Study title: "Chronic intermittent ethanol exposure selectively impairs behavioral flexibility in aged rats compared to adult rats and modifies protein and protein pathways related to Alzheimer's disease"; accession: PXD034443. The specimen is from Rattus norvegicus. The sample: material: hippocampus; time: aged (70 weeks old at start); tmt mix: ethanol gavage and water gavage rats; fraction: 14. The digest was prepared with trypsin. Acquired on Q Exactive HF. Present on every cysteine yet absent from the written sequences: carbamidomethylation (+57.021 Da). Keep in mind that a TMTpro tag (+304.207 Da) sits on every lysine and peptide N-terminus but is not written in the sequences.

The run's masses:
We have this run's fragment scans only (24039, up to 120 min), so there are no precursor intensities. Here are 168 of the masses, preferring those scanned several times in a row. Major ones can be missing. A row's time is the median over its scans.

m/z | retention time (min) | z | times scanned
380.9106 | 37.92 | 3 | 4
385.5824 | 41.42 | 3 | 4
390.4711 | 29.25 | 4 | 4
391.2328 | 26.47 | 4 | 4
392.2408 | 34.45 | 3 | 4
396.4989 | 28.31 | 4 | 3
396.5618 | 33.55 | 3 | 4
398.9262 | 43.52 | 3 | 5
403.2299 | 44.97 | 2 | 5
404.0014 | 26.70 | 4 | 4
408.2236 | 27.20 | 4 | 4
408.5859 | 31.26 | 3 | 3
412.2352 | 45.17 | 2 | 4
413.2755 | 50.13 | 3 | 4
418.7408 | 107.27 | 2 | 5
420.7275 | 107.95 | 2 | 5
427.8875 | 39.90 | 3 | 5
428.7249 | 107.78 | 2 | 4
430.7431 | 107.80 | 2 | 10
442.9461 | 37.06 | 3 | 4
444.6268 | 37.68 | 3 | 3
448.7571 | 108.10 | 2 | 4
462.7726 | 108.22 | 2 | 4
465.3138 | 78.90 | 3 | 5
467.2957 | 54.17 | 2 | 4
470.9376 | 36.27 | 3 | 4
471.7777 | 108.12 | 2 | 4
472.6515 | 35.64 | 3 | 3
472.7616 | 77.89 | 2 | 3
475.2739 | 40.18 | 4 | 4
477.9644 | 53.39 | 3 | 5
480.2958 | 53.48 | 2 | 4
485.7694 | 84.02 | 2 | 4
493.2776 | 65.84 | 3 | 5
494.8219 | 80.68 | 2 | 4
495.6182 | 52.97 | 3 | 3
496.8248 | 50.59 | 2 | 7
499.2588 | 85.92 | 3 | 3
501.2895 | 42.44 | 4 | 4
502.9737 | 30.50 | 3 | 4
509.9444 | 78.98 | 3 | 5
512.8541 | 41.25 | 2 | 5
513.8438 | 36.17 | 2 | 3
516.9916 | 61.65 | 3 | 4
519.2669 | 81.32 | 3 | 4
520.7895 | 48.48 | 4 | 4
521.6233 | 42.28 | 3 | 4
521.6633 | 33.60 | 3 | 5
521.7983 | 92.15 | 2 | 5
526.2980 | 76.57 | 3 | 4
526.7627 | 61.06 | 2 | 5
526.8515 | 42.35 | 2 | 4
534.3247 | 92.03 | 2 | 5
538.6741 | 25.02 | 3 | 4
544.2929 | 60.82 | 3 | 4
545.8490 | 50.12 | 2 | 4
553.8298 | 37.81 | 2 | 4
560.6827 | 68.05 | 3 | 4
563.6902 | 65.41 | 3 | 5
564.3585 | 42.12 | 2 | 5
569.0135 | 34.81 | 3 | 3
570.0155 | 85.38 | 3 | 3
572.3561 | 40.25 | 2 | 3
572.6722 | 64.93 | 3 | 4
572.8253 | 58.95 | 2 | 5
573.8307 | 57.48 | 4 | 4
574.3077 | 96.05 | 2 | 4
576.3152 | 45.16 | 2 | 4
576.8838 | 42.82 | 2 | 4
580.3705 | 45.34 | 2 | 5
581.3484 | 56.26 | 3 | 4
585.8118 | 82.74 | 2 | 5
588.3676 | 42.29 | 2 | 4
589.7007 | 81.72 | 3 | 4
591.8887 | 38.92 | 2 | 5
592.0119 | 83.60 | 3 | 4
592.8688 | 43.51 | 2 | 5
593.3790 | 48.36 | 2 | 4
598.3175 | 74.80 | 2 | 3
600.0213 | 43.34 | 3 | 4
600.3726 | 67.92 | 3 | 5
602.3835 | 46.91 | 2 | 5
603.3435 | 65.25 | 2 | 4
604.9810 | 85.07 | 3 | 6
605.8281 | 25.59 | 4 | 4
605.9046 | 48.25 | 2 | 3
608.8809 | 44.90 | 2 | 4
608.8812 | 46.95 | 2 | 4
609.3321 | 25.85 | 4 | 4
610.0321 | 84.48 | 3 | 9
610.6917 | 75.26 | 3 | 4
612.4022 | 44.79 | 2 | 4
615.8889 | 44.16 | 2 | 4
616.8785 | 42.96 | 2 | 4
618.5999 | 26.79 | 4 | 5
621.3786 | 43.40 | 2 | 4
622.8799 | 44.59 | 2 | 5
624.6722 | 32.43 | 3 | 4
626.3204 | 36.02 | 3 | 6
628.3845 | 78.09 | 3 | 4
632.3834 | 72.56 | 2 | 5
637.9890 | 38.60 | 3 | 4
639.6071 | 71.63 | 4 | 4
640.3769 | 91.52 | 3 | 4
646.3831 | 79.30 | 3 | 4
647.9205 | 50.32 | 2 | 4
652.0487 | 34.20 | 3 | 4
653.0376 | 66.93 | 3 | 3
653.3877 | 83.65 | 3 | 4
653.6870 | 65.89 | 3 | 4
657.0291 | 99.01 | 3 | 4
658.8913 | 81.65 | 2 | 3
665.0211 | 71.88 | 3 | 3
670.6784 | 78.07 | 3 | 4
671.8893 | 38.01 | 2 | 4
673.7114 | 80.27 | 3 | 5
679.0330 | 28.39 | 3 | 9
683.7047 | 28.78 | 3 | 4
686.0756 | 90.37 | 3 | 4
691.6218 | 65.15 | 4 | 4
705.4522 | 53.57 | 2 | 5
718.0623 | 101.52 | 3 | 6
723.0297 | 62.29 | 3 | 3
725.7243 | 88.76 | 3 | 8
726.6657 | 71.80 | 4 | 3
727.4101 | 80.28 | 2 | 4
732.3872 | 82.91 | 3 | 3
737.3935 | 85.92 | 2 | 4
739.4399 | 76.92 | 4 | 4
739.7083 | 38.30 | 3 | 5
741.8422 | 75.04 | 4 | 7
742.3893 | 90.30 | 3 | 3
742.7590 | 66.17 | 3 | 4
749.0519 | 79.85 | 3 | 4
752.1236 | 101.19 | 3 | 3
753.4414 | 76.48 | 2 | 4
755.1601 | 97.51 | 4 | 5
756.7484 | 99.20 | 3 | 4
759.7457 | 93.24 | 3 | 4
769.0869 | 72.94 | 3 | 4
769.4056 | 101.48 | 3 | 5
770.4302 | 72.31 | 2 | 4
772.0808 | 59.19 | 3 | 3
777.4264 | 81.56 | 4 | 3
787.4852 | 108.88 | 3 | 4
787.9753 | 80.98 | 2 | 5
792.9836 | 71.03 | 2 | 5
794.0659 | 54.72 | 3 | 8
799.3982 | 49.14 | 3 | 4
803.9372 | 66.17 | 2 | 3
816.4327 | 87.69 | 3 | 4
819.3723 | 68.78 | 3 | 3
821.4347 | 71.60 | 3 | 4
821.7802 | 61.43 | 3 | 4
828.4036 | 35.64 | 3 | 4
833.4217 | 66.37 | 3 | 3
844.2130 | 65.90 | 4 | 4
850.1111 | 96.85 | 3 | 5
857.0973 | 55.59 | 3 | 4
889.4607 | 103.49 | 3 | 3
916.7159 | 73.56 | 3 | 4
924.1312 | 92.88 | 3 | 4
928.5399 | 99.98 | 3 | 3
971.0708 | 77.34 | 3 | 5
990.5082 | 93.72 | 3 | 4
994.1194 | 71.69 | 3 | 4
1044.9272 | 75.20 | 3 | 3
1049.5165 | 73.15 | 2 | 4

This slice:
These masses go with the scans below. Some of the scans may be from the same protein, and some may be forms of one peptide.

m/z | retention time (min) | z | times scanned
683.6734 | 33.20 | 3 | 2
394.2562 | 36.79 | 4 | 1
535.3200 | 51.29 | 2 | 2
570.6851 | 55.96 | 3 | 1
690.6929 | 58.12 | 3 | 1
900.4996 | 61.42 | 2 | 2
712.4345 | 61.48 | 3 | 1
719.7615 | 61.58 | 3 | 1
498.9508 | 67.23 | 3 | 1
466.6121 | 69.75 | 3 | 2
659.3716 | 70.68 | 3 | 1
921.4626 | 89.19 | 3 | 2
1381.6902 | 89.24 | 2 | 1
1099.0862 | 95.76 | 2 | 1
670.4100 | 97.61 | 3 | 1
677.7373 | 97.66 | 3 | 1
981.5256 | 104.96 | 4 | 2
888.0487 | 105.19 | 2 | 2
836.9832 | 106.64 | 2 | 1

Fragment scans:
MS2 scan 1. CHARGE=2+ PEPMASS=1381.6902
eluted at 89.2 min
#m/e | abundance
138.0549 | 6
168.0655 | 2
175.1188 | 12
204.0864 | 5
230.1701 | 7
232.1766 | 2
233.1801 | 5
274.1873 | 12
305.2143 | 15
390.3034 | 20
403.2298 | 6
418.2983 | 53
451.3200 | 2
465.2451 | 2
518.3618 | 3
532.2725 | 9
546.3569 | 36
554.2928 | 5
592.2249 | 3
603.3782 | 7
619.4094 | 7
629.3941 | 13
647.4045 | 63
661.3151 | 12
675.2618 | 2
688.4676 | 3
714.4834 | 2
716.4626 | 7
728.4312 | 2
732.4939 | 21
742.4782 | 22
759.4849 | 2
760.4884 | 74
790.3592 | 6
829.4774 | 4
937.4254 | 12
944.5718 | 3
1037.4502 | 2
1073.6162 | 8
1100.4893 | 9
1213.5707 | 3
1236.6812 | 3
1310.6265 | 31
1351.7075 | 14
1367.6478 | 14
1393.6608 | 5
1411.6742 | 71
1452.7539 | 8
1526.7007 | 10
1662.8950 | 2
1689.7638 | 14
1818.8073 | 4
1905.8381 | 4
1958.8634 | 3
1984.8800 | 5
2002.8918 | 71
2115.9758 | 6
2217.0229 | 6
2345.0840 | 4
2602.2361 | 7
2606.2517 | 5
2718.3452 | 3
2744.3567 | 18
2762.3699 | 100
Proposed sequence: IQTLPSEYDTPLYFEEEEVR, probability 99%
Protein: Actin-histidine N-methyltransferase (Setd3, G3V6U9)
Peak identities: 175.1188 -> y1 | 274.1873 -> y2 | 305.2143 -> cleaved tag | 390.3034 -> a1 | 403.2298 -> y3 | 418.2983 -> b1 | 518.3618 -> a2 | 532.2725 -> y4 | 546.3569 -> b2 | 592.2249 -> int PSEYD | 619.4094 -> a3 | 629.3941 -> b3-H2O | 647.4045 -> b3 | 661.3151 -> y5 | 732.4939 -> a4 | 742.4782 -> b4-H2O | 760.4884 -> b4 | 790.3592 -> y6 | 937.4254 -> y7 | 944.5718 -> b6 | 1073.6162 -> b7 | 1100.4893 -> y8 | 1213.5707 -> y9 | 1236.6812 -> b8 | 1310.6265 -> y10 | 1351.7075 -> b9 | 1393.6608 -> y11-H2O | 1411.6742 -> y11 | 1452.7539 -> b10 | 1526.7007 -> y12 | 1662.8950 -> b12 | 1689.7638 -> y13 | 1818.8073 -> y14 | 1905.8381 -> y15 | 1984.8800 -> y16-H2O | 2002.8918 -> y16 | 2115.9758 -> y17 | 2217.0229 -> y18 | 2345.0840 -> y19 | 2762.3699 -> prec

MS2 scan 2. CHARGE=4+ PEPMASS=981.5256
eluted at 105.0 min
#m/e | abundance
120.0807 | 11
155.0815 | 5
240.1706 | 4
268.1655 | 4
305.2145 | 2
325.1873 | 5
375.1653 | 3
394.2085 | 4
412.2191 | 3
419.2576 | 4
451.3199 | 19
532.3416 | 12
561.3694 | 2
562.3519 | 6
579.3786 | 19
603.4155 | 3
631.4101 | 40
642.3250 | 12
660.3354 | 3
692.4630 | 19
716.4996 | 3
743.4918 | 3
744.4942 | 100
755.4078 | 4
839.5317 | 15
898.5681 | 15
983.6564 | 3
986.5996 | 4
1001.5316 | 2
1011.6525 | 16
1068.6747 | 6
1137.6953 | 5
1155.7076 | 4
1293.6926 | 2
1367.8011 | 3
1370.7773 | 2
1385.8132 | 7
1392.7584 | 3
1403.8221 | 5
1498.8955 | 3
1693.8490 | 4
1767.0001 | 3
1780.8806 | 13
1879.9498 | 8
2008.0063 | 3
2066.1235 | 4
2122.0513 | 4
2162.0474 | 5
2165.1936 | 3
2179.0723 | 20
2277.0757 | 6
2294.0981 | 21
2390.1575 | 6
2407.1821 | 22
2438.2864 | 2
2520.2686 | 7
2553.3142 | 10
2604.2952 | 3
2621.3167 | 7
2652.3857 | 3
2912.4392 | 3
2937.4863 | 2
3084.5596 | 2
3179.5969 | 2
Proposed sequence: NLVLPGIGSFTIIDGNQVSGEDVGNNFFLQK + a sodium ion in place of a proton (+21.982 Da) (site open), probability 90%
Protein: NEDD8-activating enzyme E1 regulatory subunit (Nae1, Q9Z1A5)
Peak identities: 120.0807 -> immonium F | 155.0815 -> int PG | 268.1655 -> int LPG | 305.2145 -> cleaved tag | 325.1873 -> int PGIG | 412.2191 -> int PGIGS | 419.2576 -> b1 | 451.3199 -> y1 | 532.3416 -> b2 | 561.3694 -> y2-H2O | 562.3519 -> y2-NH3 | 579.3786 -> y2 | 603.4155 -> a3 | 631.4101 -> b3 | 692.4630 -> y3 | 716.4996 -> a4 | 744.4942 -> b4 | 839.5317 -> y4 | 898.5681 -> b6 | 983.6564 -> a7 | 986.5996 -> y5 | 1011.6525 -> b7 | 1068.6747 -> b8 | 1137.6953 -> b9-H2O | 1155.7076 -> b9 | 1370.7773 -> y9 | 1385.8132 -> b11-H2O | 1403.8221 -> b11 | 1498.8955 -> b12-H2O | 1693.8490 -> y12 | 1780.8806 -> y13 | 1879.9498 -> y14 | 2008.0063 -> y15 | 2122.0513 -> y16 | 2162.0474 -> y17-NH3 | 2179.0723 -> y17 | 2277.0757 -> y18-NH3 | 2294.0981 -> y18 | 2390.1575 -> y19-NH3 | 2407.1821 -> y19 | 2520.2686 -> y20 | 2553.3142 -> b22 | 2604.2952 -> y21-NH3 | 2621.3167 -> y21 | 2652.3857 -> b23 | 2912.4392 -> y24 | 2937.4863 -> b26 | 3084.5596 -> b27 | 3179.5969 -> y27

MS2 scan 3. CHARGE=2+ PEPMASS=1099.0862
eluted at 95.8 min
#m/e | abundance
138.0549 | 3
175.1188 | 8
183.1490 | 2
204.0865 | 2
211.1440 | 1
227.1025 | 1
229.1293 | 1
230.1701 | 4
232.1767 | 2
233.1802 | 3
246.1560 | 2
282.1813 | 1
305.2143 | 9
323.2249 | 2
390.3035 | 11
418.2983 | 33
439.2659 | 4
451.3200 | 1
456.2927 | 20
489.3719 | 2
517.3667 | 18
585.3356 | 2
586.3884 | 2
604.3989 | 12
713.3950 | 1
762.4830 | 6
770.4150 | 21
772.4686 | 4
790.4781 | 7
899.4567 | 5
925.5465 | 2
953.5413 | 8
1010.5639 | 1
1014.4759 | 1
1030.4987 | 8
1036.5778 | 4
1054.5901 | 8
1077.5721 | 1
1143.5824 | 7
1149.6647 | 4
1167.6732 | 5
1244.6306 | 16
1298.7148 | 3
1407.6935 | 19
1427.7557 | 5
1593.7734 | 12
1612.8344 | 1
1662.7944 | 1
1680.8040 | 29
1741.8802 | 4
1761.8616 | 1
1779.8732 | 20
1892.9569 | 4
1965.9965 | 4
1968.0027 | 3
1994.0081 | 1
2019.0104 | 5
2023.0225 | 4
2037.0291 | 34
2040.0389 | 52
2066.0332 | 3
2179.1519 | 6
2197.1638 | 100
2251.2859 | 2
Proposed sequence: LVSWYTLMEGQEPIAR, probability 99%
Protein: Ubiquitin carboxyl-terminal hydrolase 15 (Usp15, Q9R085)
Peak identities: 175.1188 -> y1 | 183.1490 -> int PI-CO | 211.1440 -> int PI | 227.1025 -> int EP | 229.1293 -> y2-NH3 | 246.1560 -> y2 | 282.1813 -> int PIA | 305.2143 -> cleaved tag | 390.3035 -> a1 | 418.2983 -> b1 | 439.2659 -> y4-NH3 | 456.2927 -> y4 | 489.3719 -> a2 | 517.3667 -> b2 | 585.3356 -> y5 | 586.3884 -> b3-H2O | 604.3989 -> b3 | 713.3950 -> y6 | 762.4830 -> a4 | 770.4150 -> y7 | 772.4686 -> b4-H2O | 790.4781 -> b4 | 899.4567 -> y8 | 925.5465 -> a5 | 953.5413 -> b5 | 1030.4987 -> y9 | 1036.5778 -> b6-H2O | 1054.5901 -> b6 | 1143.5824 -> y10 | 1149.6647 -> b7-H2O | 1167.6732 -> b7 | 1244.6306 -> y11 | 1298.7148 -> b8 | 1407.6935 -> y12 | 1427.7557 -> b9 | 1593.7734 -> y13 | 1612.8344 -> b11 | 1662.7944 -> y14-H2O | 1680.8040 -> y14 | 1741.8802 -> b12 | 1761.8616 -> y15-H2O | 1779.8732 -> y15 | 2197.1638 -> prec

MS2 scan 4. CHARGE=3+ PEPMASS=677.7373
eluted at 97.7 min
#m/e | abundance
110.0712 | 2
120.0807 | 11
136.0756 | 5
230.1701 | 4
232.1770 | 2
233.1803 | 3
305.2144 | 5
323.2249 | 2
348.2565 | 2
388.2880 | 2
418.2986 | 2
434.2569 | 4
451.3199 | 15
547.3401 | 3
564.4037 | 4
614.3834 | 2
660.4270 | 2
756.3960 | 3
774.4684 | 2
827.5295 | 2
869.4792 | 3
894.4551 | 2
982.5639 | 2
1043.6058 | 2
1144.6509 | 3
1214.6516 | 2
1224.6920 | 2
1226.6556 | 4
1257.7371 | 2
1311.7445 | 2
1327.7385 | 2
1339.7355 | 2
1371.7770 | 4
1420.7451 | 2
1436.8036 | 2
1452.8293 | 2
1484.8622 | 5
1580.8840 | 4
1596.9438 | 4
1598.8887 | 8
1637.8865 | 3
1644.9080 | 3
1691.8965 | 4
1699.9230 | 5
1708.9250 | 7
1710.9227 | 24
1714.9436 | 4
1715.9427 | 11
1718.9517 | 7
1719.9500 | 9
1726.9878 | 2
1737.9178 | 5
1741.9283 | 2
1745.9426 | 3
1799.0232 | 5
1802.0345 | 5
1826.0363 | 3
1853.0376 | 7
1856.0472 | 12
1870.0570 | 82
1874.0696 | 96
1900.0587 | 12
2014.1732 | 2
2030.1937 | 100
Proposed sequence: EILNLTSELLQK, carrying a sodium ion in place of a proton (+21.982 Da) at an undetermined site, probability 40%
Protein: Actin-histidine N-methyltransferase (Setd3, G3V6U9), if the peptide is right
Peak identities: 305.2144 -> cleaved tag | 434.2569 -> b1 | 451.3199 -> y1 | 547.3401 -> b2 | 660.4270 -> b3 | 774.4684 -> b4 | 1043.6058 -> y6 | 1144.6509 -> y7 | 1226.6556 -> b8 | 1257.7371 -> y8 | 1311.7445 -> a9 | 1339.7355 -> b9 | 1371.7770 -> y9 | 1452.8293 -> b10 | 1484.8622 -> y10 | 1580.8840 -> b11

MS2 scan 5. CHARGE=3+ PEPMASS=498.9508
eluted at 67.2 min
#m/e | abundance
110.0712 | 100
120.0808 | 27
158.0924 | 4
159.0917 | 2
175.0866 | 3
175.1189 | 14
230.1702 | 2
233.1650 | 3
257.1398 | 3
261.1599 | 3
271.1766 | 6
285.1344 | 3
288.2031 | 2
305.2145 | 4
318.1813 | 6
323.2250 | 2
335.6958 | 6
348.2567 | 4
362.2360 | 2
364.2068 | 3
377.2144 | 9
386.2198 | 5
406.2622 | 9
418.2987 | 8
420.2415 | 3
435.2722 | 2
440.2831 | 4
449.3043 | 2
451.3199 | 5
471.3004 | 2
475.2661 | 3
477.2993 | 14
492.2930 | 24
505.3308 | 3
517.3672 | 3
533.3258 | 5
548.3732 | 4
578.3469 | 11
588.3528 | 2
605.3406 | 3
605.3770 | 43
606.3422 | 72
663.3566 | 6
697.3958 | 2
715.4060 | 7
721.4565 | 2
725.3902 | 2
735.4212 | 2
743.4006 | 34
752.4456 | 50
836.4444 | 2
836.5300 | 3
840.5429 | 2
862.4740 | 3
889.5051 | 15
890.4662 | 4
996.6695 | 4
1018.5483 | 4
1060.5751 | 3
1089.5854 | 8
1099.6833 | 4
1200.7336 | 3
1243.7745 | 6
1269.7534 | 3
Proposed sequence: TAEHFLGFLR, probability 99%
Protein: DNA 5'-3' helicase (Ercc2, A0A8I6AH26)
Peak identities: 110.0712 -> immonium H | 120.0808 -> immonium F | 158.0924 -> y1-NH3 | 175.1189 -> y1 | 233.1650 -> int FL-CO | 257.1398 -> int HF-CO | 261.1599 -> int FL | 271.1766 -> y2-NH3 | 285.1344 -> int HF | 288.2031 -> y2 | 305.2145 -> cleaved tag | 318.1813 -> int FLG | 406.2622 -> b1 | 435.2722 -> y3 | 449.3043 -> a2 | 475.2661 -> y4-NH3 | 477.2993 -> b2 | 492.2930 -> y4 | 578.3469 -> a3 | 588.3528 -> y5-NH3 | 605.3770 -> y5 | 606.3422 -> b3 | 715.4060 -> a4 | 725.3902 -> b4-H2O | 735.4212 -> y6-NH3 | 743.4006 -> b4 | 752.4456 -> y6 | 862.4740 -> a5 | 889.5051 -> y7 | 890.4662 -> b5 | 1018.5483 -> y8 | 1060.5751 -> b7 | 1089.5854 -> y9

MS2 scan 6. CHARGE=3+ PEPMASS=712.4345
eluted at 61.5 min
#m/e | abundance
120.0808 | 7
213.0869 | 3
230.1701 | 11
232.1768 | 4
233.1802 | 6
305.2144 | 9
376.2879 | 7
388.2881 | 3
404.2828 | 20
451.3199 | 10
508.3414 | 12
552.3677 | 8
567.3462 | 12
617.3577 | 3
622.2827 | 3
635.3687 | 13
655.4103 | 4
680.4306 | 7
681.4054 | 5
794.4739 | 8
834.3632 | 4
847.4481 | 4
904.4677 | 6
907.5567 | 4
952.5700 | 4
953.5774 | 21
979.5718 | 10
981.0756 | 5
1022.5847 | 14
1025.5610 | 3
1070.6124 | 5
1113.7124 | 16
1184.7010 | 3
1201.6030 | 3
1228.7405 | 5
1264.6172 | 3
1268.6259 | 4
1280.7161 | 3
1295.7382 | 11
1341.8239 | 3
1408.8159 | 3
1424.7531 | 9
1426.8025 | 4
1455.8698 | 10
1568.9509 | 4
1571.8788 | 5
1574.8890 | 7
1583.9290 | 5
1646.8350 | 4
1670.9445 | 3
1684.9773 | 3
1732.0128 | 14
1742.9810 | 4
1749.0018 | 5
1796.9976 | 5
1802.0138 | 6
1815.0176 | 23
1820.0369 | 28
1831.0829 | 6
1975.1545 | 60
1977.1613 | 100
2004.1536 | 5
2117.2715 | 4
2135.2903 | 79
Proposed sequence: VYINLDKETK, probability 99%
Protein: NADH dehydrogenase [ubiquinone] iron-sulfur protein 6, mitochondrial (Ndufs6, P52504)
Peak identities: 305.2144 -> cleaved tag | 376.2879 -> a1 | 404.2828 -> b1 | 451.3199 -> y1 | 552.3677 -> y2 | 567.3462 -> b2 | 680.4306 -> b3 | 681.4054 -> y3 | 794.4739 -> b4 | 907.5567 -> b5 | 1022.5847 -> b6 | 1113.7124 -> y4 | 1228.7405 -> y5 | 1341.8239 -> y6 | 1455.8698 -> y7 | 1568.9509 -> y8 | 1583.9290 -> b8 | 1684.9773 -> b9 | 1732.0128 -> y9 | 2135.2903 -> prec

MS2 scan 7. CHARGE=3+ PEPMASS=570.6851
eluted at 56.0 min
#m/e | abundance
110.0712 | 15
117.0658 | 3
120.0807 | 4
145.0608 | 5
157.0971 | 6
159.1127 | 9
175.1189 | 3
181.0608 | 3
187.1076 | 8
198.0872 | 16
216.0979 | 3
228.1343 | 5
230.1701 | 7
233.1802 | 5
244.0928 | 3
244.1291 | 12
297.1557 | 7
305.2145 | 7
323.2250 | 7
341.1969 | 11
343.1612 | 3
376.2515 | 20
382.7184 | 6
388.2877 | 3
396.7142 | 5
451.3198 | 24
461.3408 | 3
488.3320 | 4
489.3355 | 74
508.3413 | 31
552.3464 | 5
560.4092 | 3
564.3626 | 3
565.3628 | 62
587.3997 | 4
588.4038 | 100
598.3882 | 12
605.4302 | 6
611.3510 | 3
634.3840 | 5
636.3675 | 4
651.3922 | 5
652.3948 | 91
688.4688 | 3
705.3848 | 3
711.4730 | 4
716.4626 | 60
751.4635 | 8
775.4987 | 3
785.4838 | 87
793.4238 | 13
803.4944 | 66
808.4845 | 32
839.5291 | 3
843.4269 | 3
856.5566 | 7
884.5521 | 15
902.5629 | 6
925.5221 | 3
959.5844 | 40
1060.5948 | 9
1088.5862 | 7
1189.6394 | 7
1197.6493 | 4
Proposed sequence: AIVQSVGVSGGK, probability 99%
Protein: Apoptosis-inducing factor 1, mitochondrial (Aifm1, Q9JM53)
Peak identities: 117.0658 -> int SG-CO | 145.0608 -> int SG | 157.0971 -> int VG | 159.1127 -> int SV-CO | 187.1076 -> int SV | 198.0872 -> int QS-H2O | 216.0979 -> int QS | 228.1343 -> int VQ | 244.1291 -> int SVG | 305.2145 -> cleaved tag | 376.2515 -> b1 | 451.3198 -> y1 | 461.3408 -> a2 | 489.3355 -> b2 | 508.3413 -> y2 | 560.4092 -> a3 | 565.3628 -> y3 | 588.4038 -> b3 | 634.3840 -> y4-H2O | 652.3948 -> y4 | 688.4688 -> a4 | 716.4626 -> b4 | 751.4635 -> y5 | 775.4987 -> a5 | 785.4838 -> b5-H2O | 803.4944 -> b5 | 808.4845 -> y6 | 884.5521 -> b6-H2O | 902.5629 -> b6 | 959.5844 -> b7

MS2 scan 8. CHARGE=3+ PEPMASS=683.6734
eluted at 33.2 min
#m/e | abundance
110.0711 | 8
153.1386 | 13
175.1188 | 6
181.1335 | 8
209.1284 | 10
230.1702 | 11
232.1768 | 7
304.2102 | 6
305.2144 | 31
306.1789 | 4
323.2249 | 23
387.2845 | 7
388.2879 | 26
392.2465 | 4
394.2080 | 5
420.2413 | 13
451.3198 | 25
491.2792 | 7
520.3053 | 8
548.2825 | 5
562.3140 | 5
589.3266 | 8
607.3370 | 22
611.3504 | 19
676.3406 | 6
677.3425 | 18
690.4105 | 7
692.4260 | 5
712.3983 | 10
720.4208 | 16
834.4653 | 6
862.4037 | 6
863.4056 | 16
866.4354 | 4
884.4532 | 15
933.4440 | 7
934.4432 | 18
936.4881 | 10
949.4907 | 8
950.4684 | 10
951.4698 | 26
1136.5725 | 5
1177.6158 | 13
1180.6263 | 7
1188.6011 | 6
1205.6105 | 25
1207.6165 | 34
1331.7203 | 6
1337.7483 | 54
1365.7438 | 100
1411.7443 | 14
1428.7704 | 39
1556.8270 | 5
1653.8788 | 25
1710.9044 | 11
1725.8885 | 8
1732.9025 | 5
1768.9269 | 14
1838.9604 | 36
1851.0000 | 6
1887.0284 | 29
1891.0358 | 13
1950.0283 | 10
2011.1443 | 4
Proposed sequence: SQSINDSEGDTCK, probability 99%
Protein: Voltage-gated inwardly rectifying potassium channel KCNH7 (Kcnh7, O54852)
Peak identities: 305.2144 -> cleaved tag | 306.1789 -> y2++ | 392.2465 -> b1 | 451.3198 -> y1 | 520.3053 -> b2 | 589.3266 -> b3-H2O | 607.3370 -> b3 | 611.3504 -> y2 | 692.4260 -> a4 | 712.3983 -> y3 | 720.4208 -> b4 | 834.4653 -> b5 | 866.4354 -> y5-H2O | 884.4532 -> y5 | 949.4907 -> b6

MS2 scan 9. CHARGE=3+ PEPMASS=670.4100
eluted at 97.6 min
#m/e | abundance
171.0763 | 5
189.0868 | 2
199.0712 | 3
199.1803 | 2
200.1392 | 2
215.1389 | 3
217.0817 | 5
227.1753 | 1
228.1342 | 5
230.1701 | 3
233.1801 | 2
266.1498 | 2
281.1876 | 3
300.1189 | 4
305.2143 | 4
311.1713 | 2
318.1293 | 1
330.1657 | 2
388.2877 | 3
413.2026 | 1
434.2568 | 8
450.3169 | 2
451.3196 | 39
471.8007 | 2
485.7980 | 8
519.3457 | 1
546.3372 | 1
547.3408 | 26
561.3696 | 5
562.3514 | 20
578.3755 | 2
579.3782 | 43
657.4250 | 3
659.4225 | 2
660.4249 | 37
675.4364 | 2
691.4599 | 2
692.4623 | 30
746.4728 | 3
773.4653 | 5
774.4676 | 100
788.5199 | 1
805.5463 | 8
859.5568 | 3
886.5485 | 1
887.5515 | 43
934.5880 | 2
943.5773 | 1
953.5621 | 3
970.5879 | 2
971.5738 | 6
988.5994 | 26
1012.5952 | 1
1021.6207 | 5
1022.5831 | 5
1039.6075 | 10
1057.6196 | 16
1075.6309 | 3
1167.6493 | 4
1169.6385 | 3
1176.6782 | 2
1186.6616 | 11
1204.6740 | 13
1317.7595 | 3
Proposed sequence: EILNLTSELLQK, probability 99%
Protein: Actin-histidine N-methyltransferase (Setd3, G3V6U9)
Peak identities: 171.0763 -> int TS-H2O | 189.0868 -> int TS | 199.0712 -> int SE-H2O | 199.1803 -> int IL-CO | 200.1392 -> int LN-CO | 215.1389 -> int LT | 217.0817 -> int SE | 227.1753 -> int IL | 228.1342 -> int LN | 300.1189 -> int TSE-H2O | 305.2143 -> cleaved tag | 318.1293 -> int TSE | 330.1657 -> int SEL | 434.2568 -> b1 | 451.3196 -> y1 | 519.3457 -> a2 | 547.3408 -> b2 | 561.3696 -> y2-H2O | 562.3514 -> y2-NH3 | 579.3782 -> y2 | 660.4249 -> b3 | 675.4364 -> y3-NH3 | 692.4623 -> y3 | 746.4728 -> a4 | 774.4676 -> b4 | 788.5199 -> y4-NH3 | 805.5463 -> y4 | 859.5568 -> a5 | 887.5515 -> b5 | 934.5880 -> y5 | 970.5879 -> b6-H2O | 971.5738 -> b6-NH3 | 988.5994 -> b6 | 1021.6207 -> y6 | 1057.6196 -> b7-H2O | 1075.6309 -> b7 | 1176.6782 -> a8 | 1186.6616 -> b8-H2O | 1204.6740 -> b8 | 1317.7595 -> b9

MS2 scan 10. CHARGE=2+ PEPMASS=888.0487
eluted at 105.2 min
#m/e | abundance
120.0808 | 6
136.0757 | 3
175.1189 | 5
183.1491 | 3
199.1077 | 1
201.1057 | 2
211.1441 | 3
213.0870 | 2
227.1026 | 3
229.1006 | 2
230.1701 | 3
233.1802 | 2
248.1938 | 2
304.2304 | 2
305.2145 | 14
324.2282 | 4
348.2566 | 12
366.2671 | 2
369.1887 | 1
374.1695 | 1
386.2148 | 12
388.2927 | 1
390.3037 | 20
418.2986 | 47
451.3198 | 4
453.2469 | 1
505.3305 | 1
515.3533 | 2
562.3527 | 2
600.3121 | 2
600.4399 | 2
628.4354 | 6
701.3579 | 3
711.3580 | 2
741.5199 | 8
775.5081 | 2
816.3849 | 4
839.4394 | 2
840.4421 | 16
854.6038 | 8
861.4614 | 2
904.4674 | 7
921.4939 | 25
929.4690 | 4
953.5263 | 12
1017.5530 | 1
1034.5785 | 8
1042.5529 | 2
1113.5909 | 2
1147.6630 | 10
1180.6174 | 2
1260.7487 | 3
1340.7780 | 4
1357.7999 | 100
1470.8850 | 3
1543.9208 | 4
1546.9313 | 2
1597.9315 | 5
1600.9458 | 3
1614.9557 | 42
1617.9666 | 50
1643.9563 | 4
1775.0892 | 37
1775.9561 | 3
Proposed sequence: LPILLPLGGQFFR, probability 99%
Protein: Protein dispatched homolog 2 (Disp2, D3ZBZ6)
Peak identities: 120.0808 -> immonium F | 175.1189 -> y1 | 183.1491 -> int PI-CO | 211.1441 -> int PI | 305.2145 -> cleaved tag | 324.2282 -> int PIL | 390.3037 -> a1 | 418.2986 -> b1 | 453.2469 -> int PLGGQ | 515.3533 -> b2 | 600.3121 -> int PLGGQF | 600.4399 -> a3 | 628.4354 -> b3 | 711.3580 -> y6 | 741.5199 -> b4 | 854.6038 -> b5 | 904.4674 -> y8-NH3 | 921.4939 -> y8 | 1017.5530 -> y9-NH3 | 1034.5785 -> y9 | 1147.6630 -> y10 | 1260.7487 -> y11 | 1340.7780 -> y12-NH3 | 1357.7999 -> y12 | 1775.0892 -> prec

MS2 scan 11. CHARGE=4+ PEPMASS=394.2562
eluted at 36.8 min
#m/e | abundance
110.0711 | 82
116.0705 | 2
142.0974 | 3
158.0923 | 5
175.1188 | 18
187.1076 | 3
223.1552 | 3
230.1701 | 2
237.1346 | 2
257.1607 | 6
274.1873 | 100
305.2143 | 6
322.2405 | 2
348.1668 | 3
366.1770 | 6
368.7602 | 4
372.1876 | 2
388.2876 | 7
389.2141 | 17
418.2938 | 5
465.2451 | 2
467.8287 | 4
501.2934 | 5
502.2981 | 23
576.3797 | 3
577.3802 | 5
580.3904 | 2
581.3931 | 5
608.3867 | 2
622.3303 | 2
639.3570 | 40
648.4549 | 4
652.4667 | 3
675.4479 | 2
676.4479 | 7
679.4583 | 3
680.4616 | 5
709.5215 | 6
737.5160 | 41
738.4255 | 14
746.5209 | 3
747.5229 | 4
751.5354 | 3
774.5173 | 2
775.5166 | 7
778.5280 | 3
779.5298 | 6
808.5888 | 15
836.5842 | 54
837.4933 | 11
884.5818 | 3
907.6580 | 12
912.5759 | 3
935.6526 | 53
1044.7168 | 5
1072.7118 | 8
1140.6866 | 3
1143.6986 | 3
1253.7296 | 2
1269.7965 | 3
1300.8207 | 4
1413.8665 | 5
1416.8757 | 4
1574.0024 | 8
Proposed sequence: KVVHLDVR, probability 99%
Protein: Apoptosis-inducing factor 1, mitochondrial (Aifm1, Q9JM53)
Peak identities: 110.0711 -> immonium H | 158.0923 -> y1-NH3 | 175.1188 -> y1 | 237.1346 -> int VH | 257.1607 -> y2-NH3 | 274.1873 -> y2 | 305.2143 -> cleaved tag | 366.1770 -> int HLD | 372.1876 -> y3-NH3 | 389.2141 -> y3 | 465.2451 -> int VHLD | 502.2981 -> y4 | 622.3303 -> y5-NH3 | 639.3570 -> y5 | 709.5215 -> a1 | 737.5160 -> b1 | 738.4255 -> y6 | 808.5888 -> a2 | 836.5842 -> b2 | 837.4933 -> y7 | 907.6580 -> a3 | 935.6526 -> b3 | 1044.7168 -> a4 | 1072.7118 -> b4 | 1300.8207 -> b6 | 1574.0024 -> prec

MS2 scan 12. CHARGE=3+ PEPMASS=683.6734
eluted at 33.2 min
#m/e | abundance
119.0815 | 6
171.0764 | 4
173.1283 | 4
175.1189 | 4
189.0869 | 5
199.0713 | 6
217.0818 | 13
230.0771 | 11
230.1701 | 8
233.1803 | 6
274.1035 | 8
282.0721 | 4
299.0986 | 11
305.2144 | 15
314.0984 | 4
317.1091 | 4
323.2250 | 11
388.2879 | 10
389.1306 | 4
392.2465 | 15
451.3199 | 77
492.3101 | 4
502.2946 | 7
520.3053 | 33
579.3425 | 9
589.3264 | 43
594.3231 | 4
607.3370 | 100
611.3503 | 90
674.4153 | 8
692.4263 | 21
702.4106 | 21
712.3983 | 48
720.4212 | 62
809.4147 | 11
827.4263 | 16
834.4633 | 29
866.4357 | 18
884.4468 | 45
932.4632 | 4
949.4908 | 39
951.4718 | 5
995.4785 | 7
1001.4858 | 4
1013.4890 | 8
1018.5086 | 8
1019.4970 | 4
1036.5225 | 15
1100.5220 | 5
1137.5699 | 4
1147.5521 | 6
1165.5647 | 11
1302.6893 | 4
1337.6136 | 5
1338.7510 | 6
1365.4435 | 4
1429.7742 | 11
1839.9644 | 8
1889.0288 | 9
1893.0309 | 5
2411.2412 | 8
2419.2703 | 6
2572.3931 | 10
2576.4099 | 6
Same precursor as scan 8 and at about the same time. Recurring here: scan 8's b3, b4, b5, b6, y1, y2, y3 and y5.
Proposed sequence: SQSINDSEGDTCK, probability 99%
Protein: Voltage-gated inwardly rectifying potassium channel KCNH7 (Kcnh7, O54852)
Peak identities: 189.0869 -> int SE-CO | 199.0713 -> int SE-H2O | 217.0818 -> int SE | 230.0771 -> int ND | 274.1035 -> int SEG | 299.0986 -> int NDS-H2O | 305.2144 -> cleaved tag | 317.1091 -> int NDS | 389.1306 -> int DSEG | 392.2465 -> b1 | 451.3199 -> y1 | 492.3101 -> a2 | 502.2946 -> b2-H2O | 520.3053 -> b2 | 579.3425 -> a3 | 589.3264 -> b3-H2O | 594.3231 -> y2-NH3 | 607.3370 -> b3 | 611.3503 -> y2 | 692.4263 -> a4 | 702.4106 -> b4-H2O | 712.3983 -> y3 | 720.4212 -> b4 | 809.4147 -> y4-H2O | 827.4263 -> y4 | 834.4633 -> b5 | 866.4357 -> y5-H2O | 884.4468 -> y5 | 932.4632 -> b6-NH3 | 949.4908 -> b6 | 995.4785 -> y6-H2O | 1013.4890 -> y6 | 1018.5086 -> b7-H2O | 1019.4970 -> b7-NH3 | 1036.5225 -> b7 | 1100.5220 -> y7 | 1137.5699 -> a8 | 1147.5521 -> b8-H2O | 1165.5647 -> b8 | 1337.6136 -> b10

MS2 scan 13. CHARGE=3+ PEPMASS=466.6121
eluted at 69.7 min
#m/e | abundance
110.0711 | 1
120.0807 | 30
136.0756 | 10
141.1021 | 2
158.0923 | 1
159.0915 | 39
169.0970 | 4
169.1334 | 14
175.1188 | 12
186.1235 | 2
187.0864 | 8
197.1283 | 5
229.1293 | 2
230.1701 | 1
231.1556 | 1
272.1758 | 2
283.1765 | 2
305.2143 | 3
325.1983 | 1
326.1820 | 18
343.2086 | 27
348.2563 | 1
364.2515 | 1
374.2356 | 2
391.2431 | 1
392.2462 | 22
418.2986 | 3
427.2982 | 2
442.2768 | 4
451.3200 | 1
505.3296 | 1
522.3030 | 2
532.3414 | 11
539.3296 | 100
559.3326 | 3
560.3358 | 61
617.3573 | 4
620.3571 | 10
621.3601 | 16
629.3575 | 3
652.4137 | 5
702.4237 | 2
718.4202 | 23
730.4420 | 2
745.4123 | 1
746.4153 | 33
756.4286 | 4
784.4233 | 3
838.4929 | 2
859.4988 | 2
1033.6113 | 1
Proposed sequence: SPAWIPVPAR, probability 99%
Protein: SH3 and multiple ankyrin repeat domains protein 3 (Shank3, Q9JLU4)
Peak identities: 141.1021 -> int PA-CO | 158.0923 -> y1-NH3 | 159.0915 -> immonium W | 169.0970 -> int PA | 169.1334 -> int PV-CO | 175.1188 -> y1 | 197.1283 -> int PV | 229.1293 -> y2-NH3 | 305.2143 -> cleaved tag | 325.1983 -> y3-H2O | 326.1820 -> y3-NH3 | 343.2086 -> y3 | 364.2515 -> a1 | 392.2462 -> b1 | 442.2768 -> y4 | 522.3030 -> y5-NH3 | 532.3414 -> a3 | 539.3296 -> y5 | 560.3358 -> b3 | 652.4137 -> y6 | 718.4202 -> a4 | 746.4153 -> b4 | 838.4929 -> y7 | 859.4988 -> b5

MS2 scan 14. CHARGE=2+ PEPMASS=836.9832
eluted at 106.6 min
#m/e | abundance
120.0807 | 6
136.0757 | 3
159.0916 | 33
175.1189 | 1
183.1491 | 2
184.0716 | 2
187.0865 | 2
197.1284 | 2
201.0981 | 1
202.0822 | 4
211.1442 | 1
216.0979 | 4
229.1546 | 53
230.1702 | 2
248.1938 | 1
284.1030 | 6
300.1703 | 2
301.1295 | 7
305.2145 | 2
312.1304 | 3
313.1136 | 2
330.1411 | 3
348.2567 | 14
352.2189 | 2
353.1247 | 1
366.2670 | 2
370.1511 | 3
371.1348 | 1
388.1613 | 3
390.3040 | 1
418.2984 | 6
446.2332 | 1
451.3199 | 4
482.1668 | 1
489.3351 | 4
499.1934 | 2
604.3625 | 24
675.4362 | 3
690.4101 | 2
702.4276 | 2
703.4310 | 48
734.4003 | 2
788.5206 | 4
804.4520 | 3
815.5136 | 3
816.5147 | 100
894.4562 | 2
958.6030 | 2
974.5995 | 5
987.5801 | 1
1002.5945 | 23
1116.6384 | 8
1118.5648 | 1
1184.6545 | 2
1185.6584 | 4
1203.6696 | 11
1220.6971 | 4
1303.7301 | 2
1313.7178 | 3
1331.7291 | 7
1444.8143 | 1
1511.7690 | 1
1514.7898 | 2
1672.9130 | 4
Proposed sequence: LADVLWNSQIPL, probability 99%
Protein: NEDD8-activating enzyme E1 regulatory subunit (Nae1, Q9Z1A5)
Peak identities: 159.0916 -> immonium W | 184.0716 -> int NS-H2O | 202.0822 -> int NS | 211.1442 -> y2-H2O | 216.0979 -> int SQ | 229.1546 -> y2 | 300.1703 -> int LW | 301.1295 -> int WN | 305.2145 -> cleaved tag | 312.1304 -> int NSQ-H2O | 330.1411 -> int NSQ | 370.1511 -> int WNS-H2O | 388.1613 -> int WNS | 390.3040 -> a1 | 418.2984 -> b1 | 489.3351 -> b2 | 604.3625 -> b3 | 675.4362 -> a4 | 703.4310 -> b4 | 788.5206 -> a5 | 816.5147 -> b5 | 974.5995 -> a6 | 1002.5945 -> b6 | 1116.6384 -> b7 | 1185.6584 -> b8-H2O | 1203.6696 -> b8 | 1303.7301 -> a9 | 1313.7178 -> b9-H2O | 1331.7291 -> b9 | 1444.8143 -> b10

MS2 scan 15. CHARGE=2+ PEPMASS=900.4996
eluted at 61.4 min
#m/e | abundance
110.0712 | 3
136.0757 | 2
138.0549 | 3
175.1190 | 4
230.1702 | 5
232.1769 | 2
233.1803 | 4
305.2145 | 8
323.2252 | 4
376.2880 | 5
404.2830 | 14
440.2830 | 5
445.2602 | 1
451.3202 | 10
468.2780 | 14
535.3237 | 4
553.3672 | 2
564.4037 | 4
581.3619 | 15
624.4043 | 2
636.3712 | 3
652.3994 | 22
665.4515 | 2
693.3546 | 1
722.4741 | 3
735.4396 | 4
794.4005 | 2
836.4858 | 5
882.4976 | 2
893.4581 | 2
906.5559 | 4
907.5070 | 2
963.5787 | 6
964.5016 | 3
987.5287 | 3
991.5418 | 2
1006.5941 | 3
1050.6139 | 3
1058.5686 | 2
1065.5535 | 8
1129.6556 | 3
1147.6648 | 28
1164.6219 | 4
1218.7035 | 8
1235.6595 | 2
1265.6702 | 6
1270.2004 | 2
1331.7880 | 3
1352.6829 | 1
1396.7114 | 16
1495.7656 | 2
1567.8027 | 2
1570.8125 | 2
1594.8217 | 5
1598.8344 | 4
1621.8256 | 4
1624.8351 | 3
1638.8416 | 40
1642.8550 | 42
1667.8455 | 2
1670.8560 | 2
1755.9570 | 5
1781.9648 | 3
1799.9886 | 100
Proposed sequence: VMTVTAVTTTATSGR, probability 99%
Protein: Hepatoma-derived growth factor-related protein 2 (Hdgfl2, Q925G1)
Peak identities: 175.1190 -> y1 | 305.2145 -> cleaved tag | 376.2880 -> a1 | 404.2830 -> b1 | 535.3237 -> b2 | 636.3712 -> b3 | 693.3546 -> y7 | 735.4396 -> b4 | 794.4005 -> y8 | 836.4858 -> b5 | 964.5016 -> y10 | 1006.5941 -> b7 | 1065.5535 -> y11 | 1164.6219 -> y12 | 1265.6702 -> y13 | 1396.7114 -> y14 | 1799.9886 -> prec
Another precursor seems to contribute: YLAPSGPSGTLK, 2+, precursor 900.03. Ions: 451.3202 -> y1 | 564.4037 -> y2 | 581.3619 -> b2 | 652.3994 -> b3 | 665.4515 -> y3 | 722.4741 -> y4 | 906.5559 -> y6 | 963.5787 -> y7 | 1050.6139 -> y8 | 1147.6648 -> y9 | 1218.7035 -> y10 | 1235.6595 -> b10 | 1331.7880 -> y11

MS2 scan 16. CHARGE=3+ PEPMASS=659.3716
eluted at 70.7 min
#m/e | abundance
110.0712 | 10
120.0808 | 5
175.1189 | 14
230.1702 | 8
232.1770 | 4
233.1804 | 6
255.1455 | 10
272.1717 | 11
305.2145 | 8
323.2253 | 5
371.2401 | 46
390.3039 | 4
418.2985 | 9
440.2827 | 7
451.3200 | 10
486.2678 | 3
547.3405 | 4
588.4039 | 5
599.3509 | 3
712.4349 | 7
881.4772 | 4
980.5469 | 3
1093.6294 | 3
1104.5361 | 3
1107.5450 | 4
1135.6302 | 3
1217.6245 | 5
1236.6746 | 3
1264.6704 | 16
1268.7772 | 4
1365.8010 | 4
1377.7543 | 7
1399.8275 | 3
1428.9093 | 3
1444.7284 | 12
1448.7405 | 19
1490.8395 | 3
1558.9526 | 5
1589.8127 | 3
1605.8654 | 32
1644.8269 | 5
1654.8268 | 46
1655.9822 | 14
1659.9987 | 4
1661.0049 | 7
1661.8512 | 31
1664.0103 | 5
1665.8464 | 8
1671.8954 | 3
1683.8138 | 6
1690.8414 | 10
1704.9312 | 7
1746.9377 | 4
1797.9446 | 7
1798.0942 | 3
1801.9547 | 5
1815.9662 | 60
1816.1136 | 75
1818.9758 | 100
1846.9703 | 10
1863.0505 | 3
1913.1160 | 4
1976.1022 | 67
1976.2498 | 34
Proposed sequence: no peptide assigned

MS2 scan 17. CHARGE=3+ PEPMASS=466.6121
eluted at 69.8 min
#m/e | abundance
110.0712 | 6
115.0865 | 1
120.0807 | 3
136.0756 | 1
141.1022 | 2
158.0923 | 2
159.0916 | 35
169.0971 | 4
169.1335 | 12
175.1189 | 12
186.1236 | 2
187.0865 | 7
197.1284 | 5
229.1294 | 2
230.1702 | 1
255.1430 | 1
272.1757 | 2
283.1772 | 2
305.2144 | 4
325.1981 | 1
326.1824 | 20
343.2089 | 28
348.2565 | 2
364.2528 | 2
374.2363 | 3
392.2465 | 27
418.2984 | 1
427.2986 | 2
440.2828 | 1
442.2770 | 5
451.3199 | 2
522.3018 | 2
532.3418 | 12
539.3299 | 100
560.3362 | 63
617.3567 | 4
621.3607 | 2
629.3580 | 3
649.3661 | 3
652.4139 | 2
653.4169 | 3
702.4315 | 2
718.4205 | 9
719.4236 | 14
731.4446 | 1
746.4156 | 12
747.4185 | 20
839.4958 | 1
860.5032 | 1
Same precursor as scan 13 and at about the same time. Recurring here: that scan's b1, b3, b4, y1, y3, y4, y5 and y6.
Proposed sequence: SPAWIPVPAR, probability 99%
Protein: SH3 and multiple ankyrin repeat domains protein 3 (Shank3, Q9JLU4)
Peak identities: 141.1022 -> int PA-CO | 158.0923 -> y1-NH3 | 159.0916 -> immonium W | 169.0971 -> int PA | 169.1335 -> int PV-CO | 175.1189 -> y1 | 197.1284 -> int PV | 229.1294 -> y2-NH3 | 305.2144 -> cleaved tag | 325.1981 -> y3-H2O | 326.1824 -> y3-NH3 | 343.2089 -> y3 | 364.2528 -> a1 | 392.2465 -> b1 | 442.2770 -> y4 | 522.3018 -> y5-NH3 | 532.3418 -> a3 | 539.3299 -> y5 | 560.3362 -> b3 | 652.4139 -> y6 | 718.4205 -> a4 | 746.4156 -> b4

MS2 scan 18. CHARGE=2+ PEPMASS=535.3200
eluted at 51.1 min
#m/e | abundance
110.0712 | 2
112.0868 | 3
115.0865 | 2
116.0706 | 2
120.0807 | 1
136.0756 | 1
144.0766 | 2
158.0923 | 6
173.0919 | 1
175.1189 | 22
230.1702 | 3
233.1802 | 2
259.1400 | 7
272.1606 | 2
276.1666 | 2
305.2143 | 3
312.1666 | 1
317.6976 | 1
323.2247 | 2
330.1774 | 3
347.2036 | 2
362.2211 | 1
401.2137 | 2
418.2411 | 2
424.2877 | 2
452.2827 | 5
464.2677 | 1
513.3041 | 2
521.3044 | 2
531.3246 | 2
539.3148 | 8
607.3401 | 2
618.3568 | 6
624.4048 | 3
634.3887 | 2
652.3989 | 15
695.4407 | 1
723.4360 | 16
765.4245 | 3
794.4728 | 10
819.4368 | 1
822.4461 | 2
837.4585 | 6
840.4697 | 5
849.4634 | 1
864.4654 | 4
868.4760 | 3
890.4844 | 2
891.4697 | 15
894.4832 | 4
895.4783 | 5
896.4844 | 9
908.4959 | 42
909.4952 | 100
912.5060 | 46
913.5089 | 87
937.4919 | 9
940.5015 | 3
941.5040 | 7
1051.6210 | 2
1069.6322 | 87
Proposed sequence: FSLAATR, probability 99%
Protein: Tropomodulin-2 (Tmod2, P70566)
Peak identities: 112.0868 -> immonium R-NH3 | 120.0807 -> immonium F | 158.0923 -> y1-NH3 | 175.1189 -> y1 | 259.1400 -> y2-NH3 | 276.1666 -> y2 | 305.2143 -> cleaved tag | 330.1774 -> y3-NH3 | 347.2036 -> y3 | 401.2137 -> y4-NH3 | 418.2411 -> y4 | 424.2877 -> a1 | 452.2827 -> b1 | 521.3044 -> b2-H2O | 531.3246 -> y5 | 539.3148 -> b2 | 618.3568 -> y6 | 624.4048 -> a3 | 634.3887 -> b3-H2O | 652.3989 -> b3 | 695.4407 -> a4 | 723.4360 -> b4 | 794.4728 -> b5 | 1069.6322 -> prec

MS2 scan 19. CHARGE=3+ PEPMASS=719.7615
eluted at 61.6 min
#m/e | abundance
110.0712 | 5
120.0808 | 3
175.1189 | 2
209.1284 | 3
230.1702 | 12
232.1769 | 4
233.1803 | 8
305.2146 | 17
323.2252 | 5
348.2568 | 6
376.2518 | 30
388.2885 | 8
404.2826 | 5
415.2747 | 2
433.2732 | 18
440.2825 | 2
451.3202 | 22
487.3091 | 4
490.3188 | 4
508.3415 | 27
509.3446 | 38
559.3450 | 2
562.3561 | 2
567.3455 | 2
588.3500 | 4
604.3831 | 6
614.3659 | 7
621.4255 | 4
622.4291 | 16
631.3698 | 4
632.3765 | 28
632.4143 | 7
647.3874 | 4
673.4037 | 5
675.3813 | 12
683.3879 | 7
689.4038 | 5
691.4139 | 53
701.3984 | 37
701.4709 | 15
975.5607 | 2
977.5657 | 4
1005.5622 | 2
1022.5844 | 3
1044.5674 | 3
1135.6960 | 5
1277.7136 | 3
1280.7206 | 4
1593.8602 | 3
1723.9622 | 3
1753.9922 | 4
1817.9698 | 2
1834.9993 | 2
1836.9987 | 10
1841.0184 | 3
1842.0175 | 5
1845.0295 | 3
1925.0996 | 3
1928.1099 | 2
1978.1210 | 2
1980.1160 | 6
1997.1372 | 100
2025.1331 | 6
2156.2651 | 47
Proposed sequence: VYINLDKETK + a sodium ion in place of a proton (+21.982 Da) (site open), probability 35%
Protein: NADH dehydrogenase [ubiquinone] iron-sulfur protein 6, mitochondrial (Ndufs6, P52504), if the peptide is right
Peak identities: 305.2146 -> cleaved tag | 404.2826 -> b1 | 451.3202 -> y1 | 559.3450 -> y4-H2O++ | 567.3455 -> b2 | 673.4037 -> y6-H2O++ | 1005.5622 -> b6-NH3 | 1022.5844 -> b6 | 1135.6960 -> y4 | 1753.9922 -> y9

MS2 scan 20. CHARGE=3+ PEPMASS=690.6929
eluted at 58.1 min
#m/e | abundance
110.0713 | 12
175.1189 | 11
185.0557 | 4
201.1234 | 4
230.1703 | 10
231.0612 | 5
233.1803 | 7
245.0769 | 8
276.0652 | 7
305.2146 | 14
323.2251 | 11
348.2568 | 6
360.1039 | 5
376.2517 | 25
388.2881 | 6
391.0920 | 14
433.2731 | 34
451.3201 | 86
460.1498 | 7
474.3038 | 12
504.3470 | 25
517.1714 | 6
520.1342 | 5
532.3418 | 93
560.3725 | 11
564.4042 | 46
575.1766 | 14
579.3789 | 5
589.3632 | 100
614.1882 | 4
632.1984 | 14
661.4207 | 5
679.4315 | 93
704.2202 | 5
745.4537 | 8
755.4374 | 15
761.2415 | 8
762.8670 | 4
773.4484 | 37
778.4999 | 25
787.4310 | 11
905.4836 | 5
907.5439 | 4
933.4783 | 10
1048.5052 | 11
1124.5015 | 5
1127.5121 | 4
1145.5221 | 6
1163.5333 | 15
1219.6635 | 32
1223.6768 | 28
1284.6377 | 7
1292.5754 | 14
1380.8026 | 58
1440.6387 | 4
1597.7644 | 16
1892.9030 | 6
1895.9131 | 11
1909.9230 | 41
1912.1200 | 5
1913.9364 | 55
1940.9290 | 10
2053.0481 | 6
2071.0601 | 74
Proposed sequence: AGVGPSCDDEVDLK, probability 99%
Protein: Alpha-ketoglutarate-dependent dioxygenase FTO (Fto, Q2A121)
Peak identities: 231.0612 -> int DD | 245.0769 -> int DE | 276.0652 -> int CD | 305.2146 -> cleaved tag | 348.2568 -> a1 | 360.1039 -> int DDE | 376.2517 -> b1 | 391.0920 -> int CDD | 433.2731 -> b2 | 451.3201 -> y1 | 460.1498 -> int PSCD | 504.3470 -> a3 | 520.1342 -> int CDDE | 532.3418 -> b3 | 564.4042 -> y2 | 575.1766 -> int PSCDD | 589.3632 -> b4 | 661.4207 -> y3-H2O | 679.4315 -> y3 | 704.2202 -> int PSCDDE | 745.4537 -> a6 | 755.4374 -> b6-H2O | 773.4484 -> b6 | 778.4999 -> y4 | 905.4836 -> a7 | 907.5439 -> y5 | 933.4783 -> b7 | 1048.5052 -> b8 | 1145.5221 -> b9-H2O | 1163.5333 -> b9 | 1292.5754 -> b10

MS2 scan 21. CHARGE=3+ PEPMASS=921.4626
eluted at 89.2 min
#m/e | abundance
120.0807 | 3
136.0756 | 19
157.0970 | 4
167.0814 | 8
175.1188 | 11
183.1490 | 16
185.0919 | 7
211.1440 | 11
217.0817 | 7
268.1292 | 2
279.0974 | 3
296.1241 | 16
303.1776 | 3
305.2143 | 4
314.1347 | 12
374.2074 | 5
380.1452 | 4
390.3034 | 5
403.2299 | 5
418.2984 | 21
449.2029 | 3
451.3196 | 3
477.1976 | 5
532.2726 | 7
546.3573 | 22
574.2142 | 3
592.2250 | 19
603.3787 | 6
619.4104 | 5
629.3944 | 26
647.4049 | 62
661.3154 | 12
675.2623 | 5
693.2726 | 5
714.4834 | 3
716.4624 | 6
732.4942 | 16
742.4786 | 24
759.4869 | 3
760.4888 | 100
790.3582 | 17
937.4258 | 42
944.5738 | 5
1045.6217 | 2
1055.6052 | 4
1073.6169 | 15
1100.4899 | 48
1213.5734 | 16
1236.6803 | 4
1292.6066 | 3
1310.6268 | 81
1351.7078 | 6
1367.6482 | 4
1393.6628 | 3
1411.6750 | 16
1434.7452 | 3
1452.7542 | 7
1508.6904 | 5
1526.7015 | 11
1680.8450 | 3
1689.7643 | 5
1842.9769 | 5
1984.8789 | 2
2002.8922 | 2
The same neutral mass as scan 1, at another charge and at about the same time. Shared peaks include scan 1's y7, y8, y9, y10, y11, y12, y13 and y16.
Proposed sequence: IQTLPSEYDTPLYFEEEEVR, probability 99%
Protein: Actin-histidine N-methyltransferase (Setd3, G3V6U9)
Peak identities: 120.0807 -> immonium F | 136.0756 -> immonium Y | 157.0970 -> int PS-CO | 167.0814 -> int PS-H2O | 175.1188 -> y1 | 183.1490 -> int LP-CO | 185.0919 -> int PS | 211.1440 -> int LP | 217.0817 -> int SE | 279.0974 -> int YD | 296.1241 -> int PSE-H2O | 305.2143 -> cleaved tag | 314.1347 -> int PSE | 374.2074 -> int PLY | 380.1452 -> int SEY | 390.3034 -> a1 | 403.2299 -> y3 | 418.2984 -> b1 | 477.1976 -> int PSEY | 532.2726 -> y4 | 546.3573 -> b2 | 592.2250 -> int PSEYD | 619.4104 -> a3 | 629.3944 -> b3-H2O | 647.4049 -> b3 | 661.3154 -> y5 | 693.2726 -> int PSEYDT | 732.4942 -> a4 | 742.4786 -> b4-H2O | 760.4888 -> b4 | 790.3582 -> y6 | 937.4258 -> y7 | 944.5738 -> b6 | 1045.6217 -> a7 | 1055.6052 -> b7-H2O | 1073.6169 -> b7 | 1100.4899 -> y8 | 1213.5734 -> y9 | 1236.6803 -> b8 | 1292.6066 -> y10-H2O | 1310.6268 -> y10 | 1351.7078 -> b9 | 1393.6628 -> y11-H2O | 1411.6750 -> y11 | 1434.7452 -> b10-H2O | 1452.7542 -> b10 | 1508.6904 -> y12-H2O | 1526.7015 -> y12 | 1689.7643 -> y13 | 1984.8789 -> y16-H2O | 2002.8922 -> y16

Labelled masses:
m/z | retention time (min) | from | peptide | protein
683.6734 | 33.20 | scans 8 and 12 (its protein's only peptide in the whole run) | SQSINDSEGDTCK | Kcnh7 (rests on one peptide)
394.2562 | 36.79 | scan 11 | KVVHLDVR | Aifm1
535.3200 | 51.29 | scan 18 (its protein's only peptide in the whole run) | FSLAATR | Tmod2 (rests on one peptide)
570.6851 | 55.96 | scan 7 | AIVQSVGVSGGK | Aifm1
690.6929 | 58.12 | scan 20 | AGVGPSCDDEVDLK | Fto
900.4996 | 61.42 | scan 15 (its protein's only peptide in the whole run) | VMTVTAVTTTATSGR | Hdgfl2 (rests on one peptide)
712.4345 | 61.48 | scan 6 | VYINLDKETK | Ndufs6
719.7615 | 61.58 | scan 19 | VYINLDKETK with a sodium ion in place of a proton (+21.982 Da); the site is not settled (only a guess) | Ndufs6, if the peptide is right
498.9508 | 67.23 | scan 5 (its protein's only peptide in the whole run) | TAEHFLGFLR | Ercc2 (rests on one peptide)
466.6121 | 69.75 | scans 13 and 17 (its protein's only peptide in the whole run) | SPAWIPVPAR | Shank3 (rests on one peptide)
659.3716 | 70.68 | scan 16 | unknown | -
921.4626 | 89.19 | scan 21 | IQTLPSEYDTPLYFEEEEVR | Setd3
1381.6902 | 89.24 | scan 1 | IQTLPSEYDTPLYFEEEEVR | Setd3
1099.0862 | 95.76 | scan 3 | LVSWYTLMEGQEPIAR | Usp15
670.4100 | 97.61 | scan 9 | EILNLTSELLQK | Setd3
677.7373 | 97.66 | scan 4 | EILNLTSELLQK with a sodium ion in place of a proton (+21.982 Da) (unlocalised) (only a guess) | Setd3, if the peptide is right
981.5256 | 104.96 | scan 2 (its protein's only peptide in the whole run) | NLVLPGIGSFTIIDGNQVSGEDVGNNFFLQK and a sodium ion in place of a proton (+21.982 Da), position not fixed by the fragments | Nae1 (rests on one peptide)
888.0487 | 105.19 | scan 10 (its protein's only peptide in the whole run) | LPILLPLGGQFFR | Disp2 (rests on one peptide)
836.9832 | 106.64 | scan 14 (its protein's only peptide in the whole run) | LADVLWNSQIPL | Nae1 (rests on one peptide)

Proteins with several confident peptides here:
- Scans 1, 9 and 21: 2 peptides of Actin-histidine N-methyltransferase (Setd3, G3V6U9). These scans cover residues 24-35 and 176-195 of its 596 residues. Scan 4 may belong here too.
- Scans 2 and 14: 2 peptides of NEDD8-activating enzyme E1 regulatory subunit (Nae1, Q9Z1A5). These scans cover residues 48-78 and 139-150 of its 534 residues.
- Scans 7 and 11: 2 peptides of Apoptosis-inducing factor 1, mitochondrial (Aifm1, Q9JM53). These scans cover residues 231-238 and 366-377 of its 612 residues.